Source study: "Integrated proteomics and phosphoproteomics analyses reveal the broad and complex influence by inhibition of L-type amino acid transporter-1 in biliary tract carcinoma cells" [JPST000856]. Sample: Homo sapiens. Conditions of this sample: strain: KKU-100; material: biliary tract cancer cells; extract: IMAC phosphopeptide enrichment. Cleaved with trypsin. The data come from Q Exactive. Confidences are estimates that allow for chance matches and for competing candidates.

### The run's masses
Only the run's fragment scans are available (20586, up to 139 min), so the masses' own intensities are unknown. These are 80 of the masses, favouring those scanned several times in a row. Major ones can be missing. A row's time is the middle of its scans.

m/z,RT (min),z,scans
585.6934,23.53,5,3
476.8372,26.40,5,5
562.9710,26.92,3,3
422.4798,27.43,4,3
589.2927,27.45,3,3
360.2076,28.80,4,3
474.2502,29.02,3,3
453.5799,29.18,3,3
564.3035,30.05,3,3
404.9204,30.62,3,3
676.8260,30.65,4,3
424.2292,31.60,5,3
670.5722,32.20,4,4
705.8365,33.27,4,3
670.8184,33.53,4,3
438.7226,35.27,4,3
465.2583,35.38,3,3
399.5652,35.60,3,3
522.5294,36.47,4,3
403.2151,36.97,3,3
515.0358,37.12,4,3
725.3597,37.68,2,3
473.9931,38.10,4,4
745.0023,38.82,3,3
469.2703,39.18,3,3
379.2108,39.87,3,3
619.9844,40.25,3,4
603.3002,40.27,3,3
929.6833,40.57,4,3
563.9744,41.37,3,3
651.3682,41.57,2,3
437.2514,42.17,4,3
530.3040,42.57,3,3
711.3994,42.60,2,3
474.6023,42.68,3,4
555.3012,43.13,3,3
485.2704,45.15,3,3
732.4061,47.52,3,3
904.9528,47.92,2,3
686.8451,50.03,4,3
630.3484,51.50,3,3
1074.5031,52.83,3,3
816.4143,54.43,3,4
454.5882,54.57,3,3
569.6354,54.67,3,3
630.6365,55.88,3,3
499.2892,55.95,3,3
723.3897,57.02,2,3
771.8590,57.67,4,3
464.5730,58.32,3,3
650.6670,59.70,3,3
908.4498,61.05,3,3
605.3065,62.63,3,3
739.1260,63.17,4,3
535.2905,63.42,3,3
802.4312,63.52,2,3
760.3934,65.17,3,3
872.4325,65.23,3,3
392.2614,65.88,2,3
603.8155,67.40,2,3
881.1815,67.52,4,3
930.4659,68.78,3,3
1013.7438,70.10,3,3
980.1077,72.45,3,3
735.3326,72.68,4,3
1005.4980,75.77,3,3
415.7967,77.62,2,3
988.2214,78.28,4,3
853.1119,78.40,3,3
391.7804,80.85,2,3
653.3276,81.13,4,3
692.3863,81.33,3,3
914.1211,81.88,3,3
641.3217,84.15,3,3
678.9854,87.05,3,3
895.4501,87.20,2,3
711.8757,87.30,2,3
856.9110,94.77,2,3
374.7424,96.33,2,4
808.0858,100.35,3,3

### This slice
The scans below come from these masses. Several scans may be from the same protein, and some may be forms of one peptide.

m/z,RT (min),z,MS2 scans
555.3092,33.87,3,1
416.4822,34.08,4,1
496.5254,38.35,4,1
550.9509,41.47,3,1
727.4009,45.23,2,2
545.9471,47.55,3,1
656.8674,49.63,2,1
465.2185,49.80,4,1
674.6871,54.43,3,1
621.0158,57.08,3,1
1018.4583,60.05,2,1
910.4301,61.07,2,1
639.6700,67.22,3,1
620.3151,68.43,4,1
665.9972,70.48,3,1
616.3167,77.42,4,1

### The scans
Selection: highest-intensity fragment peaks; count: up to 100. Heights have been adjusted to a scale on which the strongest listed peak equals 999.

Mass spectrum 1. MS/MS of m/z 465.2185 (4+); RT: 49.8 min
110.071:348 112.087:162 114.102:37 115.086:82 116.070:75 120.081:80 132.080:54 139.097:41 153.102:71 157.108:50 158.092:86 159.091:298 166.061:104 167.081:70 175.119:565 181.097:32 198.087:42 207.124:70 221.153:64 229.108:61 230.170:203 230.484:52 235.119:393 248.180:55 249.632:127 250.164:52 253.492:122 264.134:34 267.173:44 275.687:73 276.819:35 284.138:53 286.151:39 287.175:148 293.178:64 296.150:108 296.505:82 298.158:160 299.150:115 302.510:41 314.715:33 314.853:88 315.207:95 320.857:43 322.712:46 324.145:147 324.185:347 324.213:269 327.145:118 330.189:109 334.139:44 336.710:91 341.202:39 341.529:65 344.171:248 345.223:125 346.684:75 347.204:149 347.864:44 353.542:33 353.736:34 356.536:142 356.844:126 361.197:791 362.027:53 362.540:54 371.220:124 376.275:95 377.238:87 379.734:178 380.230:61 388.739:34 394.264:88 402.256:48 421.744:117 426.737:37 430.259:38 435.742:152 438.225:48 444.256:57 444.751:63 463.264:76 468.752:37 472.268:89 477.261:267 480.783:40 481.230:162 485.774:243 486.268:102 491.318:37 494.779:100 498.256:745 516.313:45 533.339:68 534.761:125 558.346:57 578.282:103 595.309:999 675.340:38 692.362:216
Peak labels: y4 595.309, y2 361.197, y3 498.256, y1 175.119, int(PH) 235.119, Imm-H 110.071, Imm-W 159.091, y2-NH3 344.171, y5 692.362, cleaved tag 230.170, b4-H3PO4++ 379.734, y3-NH3 481.230, Imm-R-NH3 112.087, y4++ 298.158, int(HW) 324.145, y3++ 249.632, b6-H3PO4++ 534.761, b3++ 345.223, int(HW-CO) 296.150, y4-NH3 578.282, b3-NH3++ 336.710, b1 377.238, y1-NH3 158.092, Imm-F 120.081, y5++ 346.684, int(PH-CO) 207.124, b2 533.339, b5-H3PO4++ 444.256, b3+++ 230.484, y1-H2O 157.108, b2-NH3 516.313, b2++ 267.173, b4+++ 286.151, y5-NH3 675.340
Candidates, best first:
* [+229.1629]-FRRS[+79.9663]ET[+79.9663]PPHWR (99%)
Source protein: Peptidyl-prolyl cis-trans isomerase G (PPIG, Q13427)

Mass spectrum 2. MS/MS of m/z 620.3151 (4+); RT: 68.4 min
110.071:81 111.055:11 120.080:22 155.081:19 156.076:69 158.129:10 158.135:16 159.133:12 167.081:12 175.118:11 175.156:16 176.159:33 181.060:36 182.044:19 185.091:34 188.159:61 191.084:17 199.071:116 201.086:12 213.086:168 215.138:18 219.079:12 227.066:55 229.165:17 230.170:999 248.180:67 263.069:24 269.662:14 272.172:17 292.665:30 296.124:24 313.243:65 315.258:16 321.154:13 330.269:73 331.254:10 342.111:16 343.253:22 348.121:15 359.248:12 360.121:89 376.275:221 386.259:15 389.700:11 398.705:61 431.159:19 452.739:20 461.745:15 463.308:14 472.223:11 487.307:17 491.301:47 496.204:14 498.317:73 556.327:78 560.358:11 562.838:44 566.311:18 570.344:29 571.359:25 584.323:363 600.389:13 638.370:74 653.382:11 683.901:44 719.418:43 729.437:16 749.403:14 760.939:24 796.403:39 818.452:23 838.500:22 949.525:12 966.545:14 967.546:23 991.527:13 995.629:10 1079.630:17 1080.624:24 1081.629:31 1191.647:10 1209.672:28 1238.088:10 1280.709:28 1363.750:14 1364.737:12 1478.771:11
Peak labels: cleaved tag 230.170, b3-H3PO4 584.323, y1 376.275, int(PDM[+15.9949]) 360.121, y3 638.370, y4++ 498.317, b5-H3PO4++ 398.705, b2-H3PO4 227.066, y2 491.301, y5++ 562.838, y7++ 683.901, y8++ 719.418, b5-H3PO4 796.403, b3-H3PO4++ 292.665, int(DK[+229.1629]P) 570.344, Imm-F 120.080, int(PDM[+15.9949]A) 431.159, int(EIEK[+229.1629]) 729.437, int(M[+15.9949]AE) 348.121, int(EK[+229.1629]FD) 749.403, int(IEK[+229.1629]) 600.389, y1-NH3 359.248, b6-H3PO4++ 472.223, y4 995.629
Candidates, best first:
* [+42.0106]-S[+79.9663]DK[+229.1629]PDM[+15.9949]AEIEK[+229.1629]FDK[+229.1629] (99%)
Source protein: Thymosin beta-4 (TMSB4X, P62328)

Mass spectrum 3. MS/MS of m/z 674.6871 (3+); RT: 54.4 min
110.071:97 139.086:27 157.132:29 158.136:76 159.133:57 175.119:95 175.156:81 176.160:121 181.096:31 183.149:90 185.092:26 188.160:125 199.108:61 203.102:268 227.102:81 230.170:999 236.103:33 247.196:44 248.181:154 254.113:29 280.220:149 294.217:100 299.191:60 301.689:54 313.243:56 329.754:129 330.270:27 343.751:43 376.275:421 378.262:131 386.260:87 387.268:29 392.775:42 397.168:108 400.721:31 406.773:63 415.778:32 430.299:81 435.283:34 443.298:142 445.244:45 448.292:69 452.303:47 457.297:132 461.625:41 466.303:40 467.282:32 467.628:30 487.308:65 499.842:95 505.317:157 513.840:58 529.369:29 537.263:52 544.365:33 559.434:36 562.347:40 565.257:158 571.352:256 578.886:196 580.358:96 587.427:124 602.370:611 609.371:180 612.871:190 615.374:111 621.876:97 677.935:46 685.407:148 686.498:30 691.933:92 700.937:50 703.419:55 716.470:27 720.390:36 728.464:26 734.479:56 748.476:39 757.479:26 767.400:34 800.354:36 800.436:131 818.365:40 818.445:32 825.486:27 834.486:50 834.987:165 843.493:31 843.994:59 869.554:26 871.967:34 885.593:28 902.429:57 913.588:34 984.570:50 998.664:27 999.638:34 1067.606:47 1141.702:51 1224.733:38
Peak labels: cleaved tag 230.170, y3 602.370, y1 376.275, b7-H3PO4++ 571.352, y2 505.317, y4-H3PO4 685.407, b5-H3PO4++ 457.297, b3-H3PO4++ 378.262, y5-H3PO4 800.436, b1 587.427, b1++ 294.217, y2-H2O 487.308, b4-H3PO4++ 406.773, b6-H3PO4++ 513.840, y3++ 301.689, b7-H3PO4 1141.702, b2++ 343.751, a1 559.434, b5-H3PO4 913.588, y5-H3PO4++ 400.721, b2 686.498
Candidates, best first:
* [+229.1629]-K[+229.1629]VS[+79.9663]GTLDT[+79.9663]PEK[+229.1629] (85%)
* [+229.1629]-K[+229.1629]VSGT[+79.9663]LDT[+79.9663]PEK[+229.1629] (15%)
Same sequence; the site is what is uncertain.
Source protein: MKI67 FHA domain-interacting nucleolar phosphoprotein (NIFK, Q9BYG3)

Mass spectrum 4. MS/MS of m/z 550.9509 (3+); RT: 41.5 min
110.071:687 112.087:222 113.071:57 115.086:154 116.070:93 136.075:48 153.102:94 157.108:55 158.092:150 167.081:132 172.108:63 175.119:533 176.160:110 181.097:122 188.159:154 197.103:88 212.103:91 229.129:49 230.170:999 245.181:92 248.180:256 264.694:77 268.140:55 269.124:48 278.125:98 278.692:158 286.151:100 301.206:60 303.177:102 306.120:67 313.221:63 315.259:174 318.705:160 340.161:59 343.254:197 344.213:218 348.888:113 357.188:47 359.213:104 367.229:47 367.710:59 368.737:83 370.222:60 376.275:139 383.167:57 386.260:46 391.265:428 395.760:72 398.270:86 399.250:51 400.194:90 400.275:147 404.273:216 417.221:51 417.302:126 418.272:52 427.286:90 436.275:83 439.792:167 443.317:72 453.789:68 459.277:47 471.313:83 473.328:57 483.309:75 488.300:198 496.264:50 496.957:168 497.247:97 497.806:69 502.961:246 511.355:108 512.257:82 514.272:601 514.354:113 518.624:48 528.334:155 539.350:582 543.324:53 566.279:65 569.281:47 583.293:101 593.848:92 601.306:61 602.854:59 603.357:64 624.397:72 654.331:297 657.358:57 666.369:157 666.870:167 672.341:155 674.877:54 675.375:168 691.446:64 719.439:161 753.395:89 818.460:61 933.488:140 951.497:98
Peak labels: cleaved tag 230.170, y4 514.272, b3-NH3 539.350, y1 175.119, y6-H3PO4 654.331, Imm-R-NH3 112.087, b1 343.254, a1 315.259, b4-NH3++ 318.705, b3++ 278.692, y1-NH3 158.092, b2 400.275, y2 303.177, y5-H3PO4 583.293, y2-NH3 286.151, y4-NH3 497.247, y3-NH3 400.194, y7-H3PO4 753.395, int(PNQ) 340.161, y1-H2O 157.108, y3 417.221, y4-H2O 496.264
Candidates, best first:
* [+229.1629]-IGRPM[+15.9949]VAS[+79.9663]PNQR (99%)
Source protein: Isoform 6 of Ankyrin repeat and KH domain-containing protein 1 (ANKHD1, Q8IWZ3-6)

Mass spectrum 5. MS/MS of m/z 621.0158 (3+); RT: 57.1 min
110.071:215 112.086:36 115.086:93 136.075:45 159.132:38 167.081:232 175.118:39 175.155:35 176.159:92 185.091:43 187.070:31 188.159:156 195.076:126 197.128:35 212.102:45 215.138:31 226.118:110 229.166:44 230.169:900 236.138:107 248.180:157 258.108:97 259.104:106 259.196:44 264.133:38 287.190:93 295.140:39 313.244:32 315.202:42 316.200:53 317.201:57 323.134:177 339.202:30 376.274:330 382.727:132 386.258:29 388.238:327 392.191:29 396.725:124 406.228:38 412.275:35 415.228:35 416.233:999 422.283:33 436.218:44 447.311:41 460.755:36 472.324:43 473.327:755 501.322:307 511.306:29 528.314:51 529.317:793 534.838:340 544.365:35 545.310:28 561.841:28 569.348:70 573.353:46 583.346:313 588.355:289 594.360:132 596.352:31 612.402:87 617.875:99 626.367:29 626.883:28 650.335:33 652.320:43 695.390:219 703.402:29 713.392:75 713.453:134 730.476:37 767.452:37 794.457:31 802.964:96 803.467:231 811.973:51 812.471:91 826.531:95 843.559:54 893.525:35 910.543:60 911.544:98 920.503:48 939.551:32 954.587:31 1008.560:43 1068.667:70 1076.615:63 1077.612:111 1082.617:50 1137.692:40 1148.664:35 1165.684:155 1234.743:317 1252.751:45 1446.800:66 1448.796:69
Peak labels: b2 416.233, cleaved tag 230.169, b3 529.317, y2 473.327, y7++ 534.838, y1 376.274, a2 388.238, y9-H3PO4 1234.743, a3 501.322, p-H3PO4+++ 588.355, b5-H3PO4 695.390, y4-NH3 713.453, int(PQ) 226.118, y9-H3PO4++ 617.875, y5-NH3 826.531, b1 287.190, y3-NH3 612.402, y8-H3PO4++ 569.348, y7 1068.667, y5 843.559, b7-H3PO4 920.503, a1 259.196, y8-H3PO4 1137.692, y4 730.476, Imm-R-NH3 112.086, int(LT-H2O) 197.128, y5++ 422.283, int(PQLTR) 596.352, y6-NH3 954.587, int(LT) 215.138, int(PQL) 339.202, b3-H2O 511.306, b4 626.367
Candidates, best first:
* [+229.1629]-GEIPS[+79.9663]PQLTRPK[+229.1629] (99%)
Source protein: Isoform 6 of Ankyrin repeat and KH domain-containing protein 1 (ANKHD1, Q8IWZ3-6)

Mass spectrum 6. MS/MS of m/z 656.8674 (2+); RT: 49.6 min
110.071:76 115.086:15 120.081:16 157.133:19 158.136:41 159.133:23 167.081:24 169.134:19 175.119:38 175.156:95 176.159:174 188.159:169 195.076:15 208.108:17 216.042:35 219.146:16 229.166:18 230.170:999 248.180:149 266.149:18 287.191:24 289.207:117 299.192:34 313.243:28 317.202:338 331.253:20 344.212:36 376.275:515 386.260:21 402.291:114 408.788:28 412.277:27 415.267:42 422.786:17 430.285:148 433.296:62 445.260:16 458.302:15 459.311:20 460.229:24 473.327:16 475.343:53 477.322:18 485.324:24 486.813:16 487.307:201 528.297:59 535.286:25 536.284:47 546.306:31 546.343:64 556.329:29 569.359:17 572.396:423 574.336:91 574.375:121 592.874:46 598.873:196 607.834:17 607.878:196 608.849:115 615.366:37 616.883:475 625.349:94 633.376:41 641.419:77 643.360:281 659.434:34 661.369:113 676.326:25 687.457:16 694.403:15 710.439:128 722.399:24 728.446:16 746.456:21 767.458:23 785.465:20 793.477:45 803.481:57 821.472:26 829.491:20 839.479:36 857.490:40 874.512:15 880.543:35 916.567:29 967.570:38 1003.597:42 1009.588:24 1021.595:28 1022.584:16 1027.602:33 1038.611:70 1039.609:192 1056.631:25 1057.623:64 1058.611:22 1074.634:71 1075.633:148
Peak labels: cleaved tag 230.170, y1 376.275, y3 572.396, b1 317.202, b5-H3PO4 643.360, b3 487.307, p-H3PO4++ 607.878, b2 430.285, a1 289.207, a2 402.291, b4 574.336, y4-H3PO4 641.419, a4 546.343, y2 475.343, b7-H3PO4 839.479, b4-H2O 556.329, b2-H2O 412.277, a3 459.311, y6-H3PO4 785.465, y5-H3PO4 728.446
Candidates, best first:
* [+229.1629]-SLGSS[+79.9663]PVK[+229.1629] (98%)
Source protein: Retroelement silencing factor 1 (RESF1, Q9HCM1)

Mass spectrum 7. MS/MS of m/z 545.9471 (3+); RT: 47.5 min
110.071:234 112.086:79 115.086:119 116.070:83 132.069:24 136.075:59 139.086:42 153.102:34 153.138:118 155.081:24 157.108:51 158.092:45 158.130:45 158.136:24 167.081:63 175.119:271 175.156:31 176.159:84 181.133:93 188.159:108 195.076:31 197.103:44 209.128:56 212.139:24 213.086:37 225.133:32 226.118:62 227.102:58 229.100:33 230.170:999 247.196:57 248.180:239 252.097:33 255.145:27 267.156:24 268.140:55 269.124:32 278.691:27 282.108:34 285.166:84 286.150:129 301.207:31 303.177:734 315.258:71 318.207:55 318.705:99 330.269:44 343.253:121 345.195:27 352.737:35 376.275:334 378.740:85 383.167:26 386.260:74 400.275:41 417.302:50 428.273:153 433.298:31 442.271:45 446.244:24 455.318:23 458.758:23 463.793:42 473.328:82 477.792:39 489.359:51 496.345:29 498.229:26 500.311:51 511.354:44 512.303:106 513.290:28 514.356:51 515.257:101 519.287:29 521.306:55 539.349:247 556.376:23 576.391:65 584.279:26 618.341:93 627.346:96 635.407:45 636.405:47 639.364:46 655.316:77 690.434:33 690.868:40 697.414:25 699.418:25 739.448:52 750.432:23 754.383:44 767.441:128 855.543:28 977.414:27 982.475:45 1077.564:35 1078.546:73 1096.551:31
Relative to scan 4, the neutral mass is about 15.01 Da lighter. Shared peaks include scan 4's b1, b2, b3++, y1 and y2.
Peak labels: cleaved tag 230.170, y2 303.177, y1 175.119, b3-NH3 539.349, y2-NH3 286.150, b5-NH3 767.441, b1 343.253, b8-H3PO4++ 512.303, y4 515.257, b4-NH3++ 318.705, b10-H3PO4++ 618.341, y2-H2O 285.166, Imm-R-NH3 112.086, y6-H3PO4 655.316, a1 315.258, y1-H2O 157.108, b4-NH3 636.405, y1-NH3 158.092, b6++ 442.271, y9-H3PO4 982.475, y7-H3PO4 754.383, b2 400.275, b7++ 477.792, p-H3PO4+++ 513.290, b3++ 278.691, y5-H3PO4 584.279, y4-NH3 498.229, b3 556.376
Candidates, best first:
* [+229.1629]-IGRPMVAS[+79.9663]PN[+0.9840]QR (90%)
Source protein: Isoform 6 of Ankyrin repeat and KH domain-containing protein 1 (ANKHD1, Q8IWZ3-6)

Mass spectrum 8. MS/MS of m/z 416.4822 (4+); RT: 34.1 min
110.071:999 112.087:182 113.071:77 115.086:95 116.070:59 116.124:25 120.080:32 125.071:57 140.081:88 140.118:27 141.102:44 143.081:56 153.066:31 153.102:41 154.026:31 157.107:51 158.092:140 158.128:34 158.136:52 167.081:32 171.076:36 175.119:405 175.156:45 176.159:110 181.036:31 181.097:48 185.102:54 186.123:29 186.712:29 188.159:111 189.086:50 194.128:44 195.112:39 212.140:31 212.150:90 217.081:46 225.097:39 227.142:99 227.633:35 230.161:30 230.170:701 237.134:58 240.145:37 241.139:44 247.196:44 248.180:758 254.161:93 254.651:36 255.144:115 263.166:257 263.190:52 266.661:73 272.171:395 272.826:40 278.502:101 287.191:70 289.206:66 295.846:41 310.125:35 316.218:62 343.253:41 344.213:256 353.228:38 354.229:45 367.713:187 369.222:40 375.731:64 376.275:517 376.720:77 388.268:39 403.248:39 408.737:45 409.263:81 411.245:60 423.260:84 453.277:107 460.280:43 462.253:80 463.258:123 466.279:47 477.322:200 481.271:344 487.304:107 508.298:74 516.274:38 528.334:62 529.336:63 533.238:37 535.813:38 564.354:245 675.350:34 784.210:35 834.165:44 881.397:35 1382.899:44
Peak labels: Imm-H 110.071, cleaved tag 230.170, y1 376.275, b2 481.271, b1 344.213, y3 564.354, y2 477.322, Imm-R-NH3 112.087, b2-H2O 463.258, a2 453.277, b4++ 375.731, a1 316.218, b2++ 241.139, y2-H2O++ 230.161
Candidates, best first:
* [+229.1629]-NHIRT[+79.9663]PASTK[+229.1629] (98%)
Source protein: Isoform 6 of Ankyrin repeat and KH domain-containing protein 1 (ANKHD1, Q8IWZ3-6) (or a close relative)

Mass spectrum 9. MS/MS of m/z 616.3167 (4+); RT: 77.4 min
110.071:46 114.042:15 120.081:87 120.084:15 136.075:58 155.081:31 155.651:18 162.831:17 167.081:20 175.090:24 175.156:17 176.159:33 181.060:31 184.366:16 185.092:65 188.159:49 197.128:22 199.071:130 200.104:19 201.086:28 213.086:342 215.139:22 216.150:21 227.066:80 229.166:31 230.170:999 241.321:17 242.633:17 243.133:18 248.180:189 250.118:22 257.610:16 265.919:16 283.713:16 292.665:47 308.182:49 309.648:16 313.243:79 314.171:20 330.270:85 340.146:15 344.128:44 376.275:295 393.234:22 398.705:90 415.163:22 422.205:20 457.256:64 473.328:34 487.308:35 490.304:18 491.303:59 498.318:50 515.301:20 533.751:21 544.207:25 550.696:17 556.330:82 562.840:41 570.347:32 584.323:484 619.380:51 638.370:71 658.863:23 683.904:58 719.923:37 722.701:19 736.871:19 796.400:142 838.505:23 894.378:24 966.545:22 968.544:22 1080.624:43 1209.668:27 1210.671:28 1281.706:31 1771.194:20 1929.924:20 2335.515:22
Against scan 2, the neutral mass is about 15.99 Da lighter. Recurring here: that scan's y1, y2, y3, y4++, y5++ and y7++.
Peak labels: cleaved tag 230.170, b3-H3PO4 584.323, y1 376.275, b5-H3PO4 796.400, b5-H3PO4++ 398.705, Imm-F 120.081, b2-H3PO4 227.066, y3 638.370, y2 491.303, y7++ 683.904, y6++ 619.380, y4++ 498.318, b3-H3PO4++ 292.665, int(PDM) 344.128, y5++ 562.840, int(DK[+229.1629]P) 570.347, int(PDMAE) 544.207, b5 894.378, int(PDMA) 415.163, int(AEI) 314.171
Candidates, best first:
* [+42.0106]-S[+79.9663]DK[+229.1629]PDMAEIEK[+229.1629]FDK[+229.1629] (99%)
Source protein: Thymosin beta-4 (TMSB4X, P62328)

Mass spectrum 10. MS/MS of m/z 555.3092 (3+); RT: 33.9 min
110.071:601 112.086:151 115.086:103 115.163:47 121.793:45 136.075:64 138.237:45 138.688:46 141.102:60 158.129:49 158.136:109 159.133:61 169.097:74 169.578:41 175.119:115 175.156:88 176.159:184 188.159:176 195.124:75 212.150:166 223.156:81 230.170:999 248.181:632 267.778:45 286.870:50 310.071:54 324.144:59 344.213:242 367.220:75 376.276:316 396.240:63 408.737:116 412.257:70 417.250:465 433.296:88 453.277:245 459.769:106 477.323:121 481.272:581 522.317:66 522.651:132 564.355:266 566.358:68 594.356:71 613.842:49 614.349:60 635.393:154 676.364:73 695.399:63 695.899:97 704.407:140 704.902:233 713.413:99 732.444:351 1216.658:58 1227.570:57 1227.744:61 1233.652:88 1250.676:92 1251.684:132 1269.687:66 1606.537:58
Peak labels: cleaved tag 230.170, Imm-H 110.071, b2 481.272, b5-H3PO4++ 417.250, y5 732.444, y1 376.276, y3 564.355, a2 453.277, b1 344.213, y4 635.393, Imm-R-NH3 112.086, p-H3PO4+++ isotope 522.651, y2 477.323, b4-NH3++ 367.220, b3 594.356, a3 566.358, p-H3PO4+++ 522.317
Candidates, best first:
* [+229.1629]-NHIRT[+79.9663]PASTK[+229.1629] picked at isotope +1 (99%)
Source protein: Isoform 6 of Ankyrin repeat and KH domain-containing protein 1 (ANKHD1, Q8IWZ3-6) (or a close relative)

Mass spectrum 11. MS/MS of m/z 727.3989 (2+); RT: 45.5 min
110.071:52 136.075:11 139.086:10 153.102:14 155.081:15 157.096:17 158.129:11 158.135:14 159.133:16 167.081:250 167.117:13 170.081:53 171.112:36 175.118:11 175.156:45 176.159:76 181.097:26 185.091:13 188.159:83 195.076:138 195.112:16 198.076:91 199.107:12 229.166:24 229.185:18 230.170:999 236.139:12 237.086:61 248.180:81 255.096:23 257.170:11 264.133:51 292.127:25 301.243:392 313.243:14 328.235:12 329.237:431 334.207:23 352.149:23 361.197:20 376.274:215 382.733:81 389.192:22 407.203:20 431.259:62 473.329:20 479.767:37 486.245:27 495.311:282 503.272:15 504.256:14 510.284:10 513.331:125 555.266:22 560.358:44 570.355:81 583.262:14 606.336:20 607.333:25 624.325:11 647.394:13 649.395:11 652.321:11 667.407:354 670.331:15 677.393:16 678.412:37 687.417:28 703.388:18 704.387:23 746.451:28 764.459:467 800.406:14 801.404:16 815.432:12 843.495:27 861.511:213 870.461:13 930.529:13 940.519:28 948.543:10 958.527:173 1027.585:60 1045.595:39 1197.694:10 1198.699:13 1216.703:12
Peak labels: cleaved tag 230.170, y5 764.459, b1 329.237, a1 301.243, y4 667.407, b3-H3PO4 495.311, y1 376.274, y6 861.511, y2 513.331, y3 570.355, y5++ 382.733, y6++ 431.259, y8-H3PO4 1027.585, Imm-H 110.071, p-H3PO4++ 678.412, b7-H3PO4 843.495, int(PPPGH) 486.245, y4++ 334.207, int(PPGH) 389.192, int(PP) 195.112, int(PG) 155.081, int(PP-CO) 167.117, y7-H3PO4 930.529, y4-H2O 649.395
Candidates, best first:
* [+229.1629]-VPS[+79.9663]PPPGHK[+229.1629] (99%)
Source protein: DNA topoisomerase 1 (TOP1, P11387)

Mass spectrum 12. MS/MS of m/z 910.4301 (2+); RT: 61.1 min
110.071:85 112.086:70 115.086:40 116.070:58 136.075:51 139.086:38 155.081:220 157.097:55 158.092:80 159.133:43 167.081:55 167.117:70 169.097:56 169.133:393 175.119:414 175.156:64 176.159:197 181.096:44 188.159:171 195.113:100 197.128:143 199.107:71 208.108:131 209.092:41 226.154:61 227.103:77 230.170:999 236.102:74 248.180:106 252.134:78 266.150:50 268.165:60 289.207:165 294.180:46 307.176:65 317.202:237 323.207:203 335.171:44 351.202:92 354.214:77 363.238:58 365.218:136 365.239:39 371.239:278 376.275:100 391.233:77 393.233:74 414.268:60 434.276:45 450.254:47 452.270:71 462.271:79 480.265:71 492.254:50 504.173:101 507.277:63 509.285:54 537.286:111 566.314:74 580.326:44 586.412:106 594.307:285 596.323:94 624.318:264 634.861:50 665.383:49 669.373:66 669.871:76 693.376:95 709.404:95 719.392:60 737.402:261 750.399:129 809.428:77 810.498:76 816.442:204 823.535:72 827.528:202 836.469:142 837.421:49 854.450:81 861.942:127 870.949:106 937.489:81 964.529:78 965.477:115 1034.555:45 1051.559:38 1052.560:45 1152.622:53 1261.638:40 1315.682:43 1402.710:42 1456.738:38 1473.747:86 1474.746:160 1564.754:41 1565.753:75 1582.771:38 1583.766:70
Peak labels: cleaved tag 230.170, y1 175.119, y3 371.239, b4 624.318, b5 737.402, b1 317.202, a1 289.207, b6 836.469, b3 537.286, a5 709.404, a4 596.323, y1-NH3 158.092, b7 964.529, y3-NH3 354.214, b2 480.265, a2 452.270, Imm-R-NH3 112.086, b5-H2O 719.392, Imm-Y 136.075, b8 isotope 1052.560, b8 1051.559
Candidates, best first:
* [+229.1629]-SYGSLVQSAC[+57.0215]S[+79.9663]PVR (95%)
Source protein: LysM and putative peptidoglycan-binding domain-containing protein 1 (LYSMD1, Q96S90)

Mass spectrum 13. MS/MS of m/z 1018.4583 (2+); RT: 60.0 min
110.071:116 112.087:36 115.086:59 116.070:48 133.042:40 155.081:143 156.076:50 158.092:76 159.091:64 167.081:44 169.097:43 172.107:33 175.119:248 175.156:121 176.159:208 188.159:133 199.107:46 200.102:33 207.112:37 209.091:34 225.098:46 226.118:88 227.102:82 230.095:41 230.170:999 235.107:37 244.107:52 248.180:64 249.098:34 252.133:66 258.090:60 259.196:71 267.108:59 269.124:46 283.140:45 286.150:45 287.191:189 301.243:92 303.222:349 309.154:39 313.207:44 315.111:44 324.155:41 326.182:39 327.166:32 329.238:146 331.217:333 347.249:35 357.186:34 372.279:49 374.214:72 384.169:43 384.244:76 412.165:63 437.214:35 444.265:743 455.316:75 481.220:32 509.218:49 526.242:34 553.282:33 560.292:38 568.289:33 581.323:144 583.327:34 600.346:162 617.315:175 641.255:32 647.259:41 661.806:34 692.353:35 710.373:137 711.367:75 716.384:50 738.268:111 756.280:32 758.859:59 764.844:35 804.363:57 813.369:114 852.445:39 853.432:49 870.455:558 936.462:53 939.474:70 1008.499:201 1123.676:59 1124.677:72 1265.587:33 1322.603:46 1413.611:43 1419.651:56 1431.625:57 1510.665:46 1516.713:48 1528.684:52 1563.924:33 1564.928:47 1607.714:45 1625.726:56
Peak labels: cleaved tag 230.170, y8 870.455, a1 303.222, b1 331.217, y1 175.119, y5 617.315, y1-NH3 158.092, y3 374.214, y9-H3PO4 939.474, int(PPG) 252.133, Imm-W 159.091, int(PGPC[+57.0215]) 412.165, y15-H3PO4++ 804.363, y6 716.384, int(PPGPC[+57.0215]) 509.218, y8-NH3 853.432, y14-H3PO4 1510.665, y2-NH3 286.150, y15-H3PO4 1607.714, int(GPC[+57.0215]) 315.111, y13-H3PO4 1413.611, Imm-C(cam) 133.042, y4 560.292, Imm-R-NH3 112.087, y3-NH3 357.186, int(PGVGWA) 568.289
Candidates, best first:
* [+229.1629]-TPPGPC[+57.0215]C[+57.0215]S[+79.9663]PGVGWAQR (65%)
* [+229.1629]-T[+79.9663]PPGPC[+57.0215]C[+57.0215]SPGVGWAQR (30%)
Same sequence; the site is what is uncertain.
Source protein: Cytoplasmic tRNA 2-thiolation protein 2 (CTU2, Q2VPK5)

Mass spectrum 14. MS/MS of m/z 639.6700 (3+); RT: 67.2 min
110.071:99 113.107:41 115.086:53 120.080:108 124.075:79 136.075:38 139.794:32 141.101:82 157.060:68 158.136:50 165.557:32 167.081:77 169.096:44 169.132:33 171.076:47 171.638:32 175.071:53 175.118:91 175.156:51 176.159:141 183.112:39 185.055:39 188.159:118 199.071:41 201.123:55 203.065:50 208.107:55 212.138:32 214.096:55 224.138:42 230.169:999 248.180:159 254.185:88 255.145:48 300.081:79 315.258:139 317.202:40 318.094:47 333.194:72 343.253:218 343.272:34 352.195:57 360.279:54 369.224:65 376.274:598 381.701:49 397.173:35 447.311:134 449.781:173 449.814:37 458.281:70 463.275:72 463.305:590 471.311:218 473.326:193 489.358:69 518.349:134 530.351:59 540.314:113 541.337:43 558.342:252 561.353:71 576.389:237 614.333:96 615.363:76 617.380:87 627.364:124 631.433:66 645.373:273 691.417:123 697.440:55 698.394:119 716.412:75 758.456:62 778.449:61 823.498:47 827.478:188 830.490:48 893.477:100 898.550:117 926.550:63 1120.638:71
Peak labels: cleaved tag 230.169, y1 376.274, y2 463.305, b4 645.373, b3 558.342, y3 576.389, b1 343.253, b2 471.311, b6-H3PO4 827.478, a1 315.258, b4-H2O 627.364, y4 691.417, y6 893.477, a4 617.380, int(N[+0.9840]SD-H2O) 300.081, b7-H3PO4 926.550, b5 758.456, y5 778.449, a3 530.351, int(N[+0.9840]SD) 318.094
Candidates, best first:
* [+229.1629]-IQSSLS[+79.9663]VN[+0.9840]SDISK[+229.1629] (85%)
Source protein: MyoD family inhibitor domain-containing protein (MDFIC, Q9P1T7)

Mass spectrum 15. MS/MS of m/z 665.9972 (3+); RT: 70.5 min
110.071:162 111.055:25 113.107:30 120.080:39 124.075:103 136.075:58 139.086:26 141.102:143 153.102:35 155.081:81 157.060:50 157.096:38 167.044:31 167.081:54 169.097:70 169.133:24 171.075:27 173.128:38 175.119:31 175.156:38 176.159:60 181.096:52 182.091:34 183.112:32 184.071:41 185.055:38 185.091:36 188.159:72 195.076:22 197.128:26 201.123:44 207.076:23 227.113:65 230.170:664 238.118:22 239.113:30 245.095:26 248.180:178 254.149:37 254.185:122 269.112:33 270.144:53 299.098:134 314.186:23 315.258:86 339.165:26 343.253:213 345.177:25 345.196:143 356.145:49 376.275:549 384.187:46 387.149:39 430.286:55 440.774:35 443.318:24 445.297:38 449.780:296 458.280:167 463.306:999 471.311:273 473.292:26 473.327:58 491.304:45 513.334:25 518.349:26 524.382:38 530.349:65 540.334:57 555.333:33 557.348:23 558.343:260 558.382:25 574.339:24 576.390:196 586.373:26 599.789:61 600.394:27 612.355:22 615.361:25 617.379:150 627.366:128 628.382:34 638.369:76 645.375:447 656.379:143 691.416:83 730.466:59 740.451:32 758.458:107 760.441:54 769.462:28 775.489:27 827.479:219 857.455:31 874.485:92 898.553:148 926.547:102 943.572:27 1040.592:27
Compared with scan 14, this peptide measures about 78.98 Da heavier. Recurring here: scan 14's b2, b3, b4, b5, y1, y2, y3 and y4.
Peak labels: y2 463.306, cleaved tag 230.170, y1 376.275, b4 645.375, b2 471.311, b3 558.343, b6-H3PO4 827.479, b1 343.253, y3 576.390, a4 617.379, b4-H2O 627.366, b5 758.458, b7-H3PO4 926.547, y6-H3PO4 874.485, a1 315.258, y4 691.416, a3 530.349, a5 730.466, b3-H2O 540.334, y5-H3PO4 760.441, int(SL) 201.123, y2-H2O 445.297, int(SL-CO) 173.128, b5-H2O 740.451, int(SL-H2O) 183.112, b8-H3PO4 1040.592, y3-H2O 558.382, a2 443.318
Candidates, best first:
* [+229.1629]-IQSSLS[+79.9663]VNS[+79.9663]DISK[+229.1629] (99%)
Source protein: MyoD family inhibitor domain-containing protein (MDFIC, Q9P1T7)

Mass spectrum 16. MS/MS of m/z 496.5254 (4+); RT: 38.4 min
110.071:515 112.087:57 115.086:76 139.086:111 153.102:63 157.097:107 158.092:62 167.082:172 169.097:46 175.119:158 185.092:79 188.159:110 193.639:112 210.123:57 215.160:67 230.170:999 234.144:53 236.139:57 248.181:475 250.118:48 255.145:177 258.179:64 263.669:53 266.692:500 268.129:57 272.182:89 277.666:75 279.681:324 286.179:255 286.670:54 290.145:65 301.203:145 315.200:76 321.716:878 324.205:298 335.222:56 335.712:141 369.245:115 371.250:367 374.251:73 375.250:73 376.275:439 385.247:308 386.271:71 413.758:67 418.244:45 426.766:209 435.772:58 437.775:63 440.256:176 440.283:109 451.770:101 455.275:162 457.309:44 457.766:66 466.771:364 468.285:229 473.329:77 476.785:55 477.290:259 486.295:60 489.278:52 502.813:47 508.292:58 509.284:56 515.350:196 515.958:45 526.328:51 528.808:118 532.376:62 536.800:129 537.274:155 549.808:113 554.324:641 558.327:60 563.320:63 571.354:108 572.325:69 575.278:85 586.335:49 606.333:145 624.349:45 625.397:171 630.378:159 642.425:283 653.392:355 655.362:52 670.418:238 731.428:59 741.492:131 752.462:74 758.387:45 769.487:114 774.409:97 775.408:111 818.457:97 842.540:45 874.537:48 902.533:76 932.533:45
Peak labels: cleaved tag 230.170, b3-NH3 554.324, y2++ 266.692, y1 376.275, b4-NH3 653.392, b5++ 385.247, y3++ 324.205, a4 642.425, b7-H2O++ 477.290, b3++ 286.179, b4 670.418, b6-H2O++ 426.766, y2-NH3 515.350, y3-NH3 630.378, b4++ 335.712, a5 741.492, b5 769.487, b1++ 193.639, b2-NH3 440.283, b3 571.354, b3-NH3++ 277.666, b5-NH3 752.462, b1 386.271, y6-H3PO4++ 457.766, y2-NH3++ 258.179, y2 532.376, b7++ 486.295, y4-NH3 731.428, y7-H3PO4++ 508.292, b6++ 435.772, Imm-R-NH3 112.087, b2 457.309
Candidates, best first:
* [+229.1629]-RANVVTTPS[+79.9663]TN[+0.9840]RK[+229.1629] (85%)
Source protein: Isoform 6 of Ankyrin repeat and KH domain-containing protein 1 (ANKHD1, Q8IWZ3-6) (or a close relative)

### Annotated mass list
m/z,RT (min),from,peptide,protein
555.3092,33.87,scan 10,[+229.1629]-NHIRT[+79.9663]PASTK[+229.1629] picked at isotope +1,ANKHD1 (or a close relative)
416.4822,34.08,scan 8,[+229.1629]-NHIRT[+79.9663]PASTK[+229.1629],ANKHD1 (or a close relative)
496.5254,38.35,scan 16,[+229.1629]-RANVVTTPS[+79.9663]TN[+0.9840]RK[+229.1629],ANKHD1 (or a close relative)
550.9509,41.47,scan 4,[+229.1629]-IGRPM[+15.9949]VAS[+79.9663]PNQR,ANKHD1
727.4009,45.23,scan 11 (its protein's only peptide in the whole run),[+229.1629]-VPS[+79.9663]PPPGHK[+229.1629],TOP1 (rests on one peptide)
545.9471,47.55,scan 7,[+229.1629]-IGRPMVAS[+79.9663]PN[+0.9840]QR,ANKHD1
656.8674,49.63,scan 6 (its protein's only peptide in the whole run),[+229.1629]-SLGSS[+79.9663]PVK[+229.1629],RESF1 (rests on one peptide)
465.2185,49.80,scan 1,[+229.1629]-FRRS[+79.9663]ET[+79.9663]PPHWR,PPIG
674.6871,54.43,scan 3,[+229.1629]-K[+229.1629]VS[+79.9663]GTLDT[+79.9663]PEK[+229.1629] (site uncertain),NIFK
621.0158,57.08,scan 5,[+229.1629]-GEIPS[+79.9663]PQLTRPK[+229.1629],ANKHD1
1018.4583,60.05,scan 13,[+229.1629]-TPPGPC[+57.0215]C[+57.0215]S[+79.9663]PGVGWAQR (site uncertain),CTU2
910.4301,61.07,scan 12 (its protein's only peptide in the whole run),[+229.1629]-SYGSLVQSAC[+57.0215]S[+79.9663]PVR,LYSMD1 (rests on one peptide)
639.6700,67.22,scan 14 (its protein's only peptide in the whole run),[+229.1629]-IQSSLS[+79.9663]VN[+0.9840]SDISK[+229.1629],MDFIC (rests on one peptide)
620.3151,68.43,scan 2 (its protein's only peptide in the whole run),[+42.0106]-S[+79.9663]DK[+229.1629]PDM[+15.9949]AEIEK[+229.1629]FDK[+229.1629],TMSB4X (rests on one peptide)
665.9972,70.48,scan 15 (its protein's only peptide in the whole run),[+229.1629]-IQSSLS[+79.9663]VNS[+79.9663]DISK[+229.1629],MDFIC (rests on one peptide)
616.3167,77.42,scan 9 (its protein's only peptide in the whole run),[+42.0106]-S[+79.9663]DK[+229.1629]PDMAEIEK[+229.1629]FDK[+229.1629],TMSB4X (rests on one peptide)

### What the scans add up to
- Scans 4, 5, 7, 8, 10 and 16: 4 peptides of Isoform 6 of Ankyrin repeat and KH domain-containing protein 1 (ANKHD1, Q8IWZ3-6). These scans cover residues 1532-1544, 1777-1786, 2535-2546 and 2549-2560 of its 2617 residues. 2 of the peptides could also come from a close relative.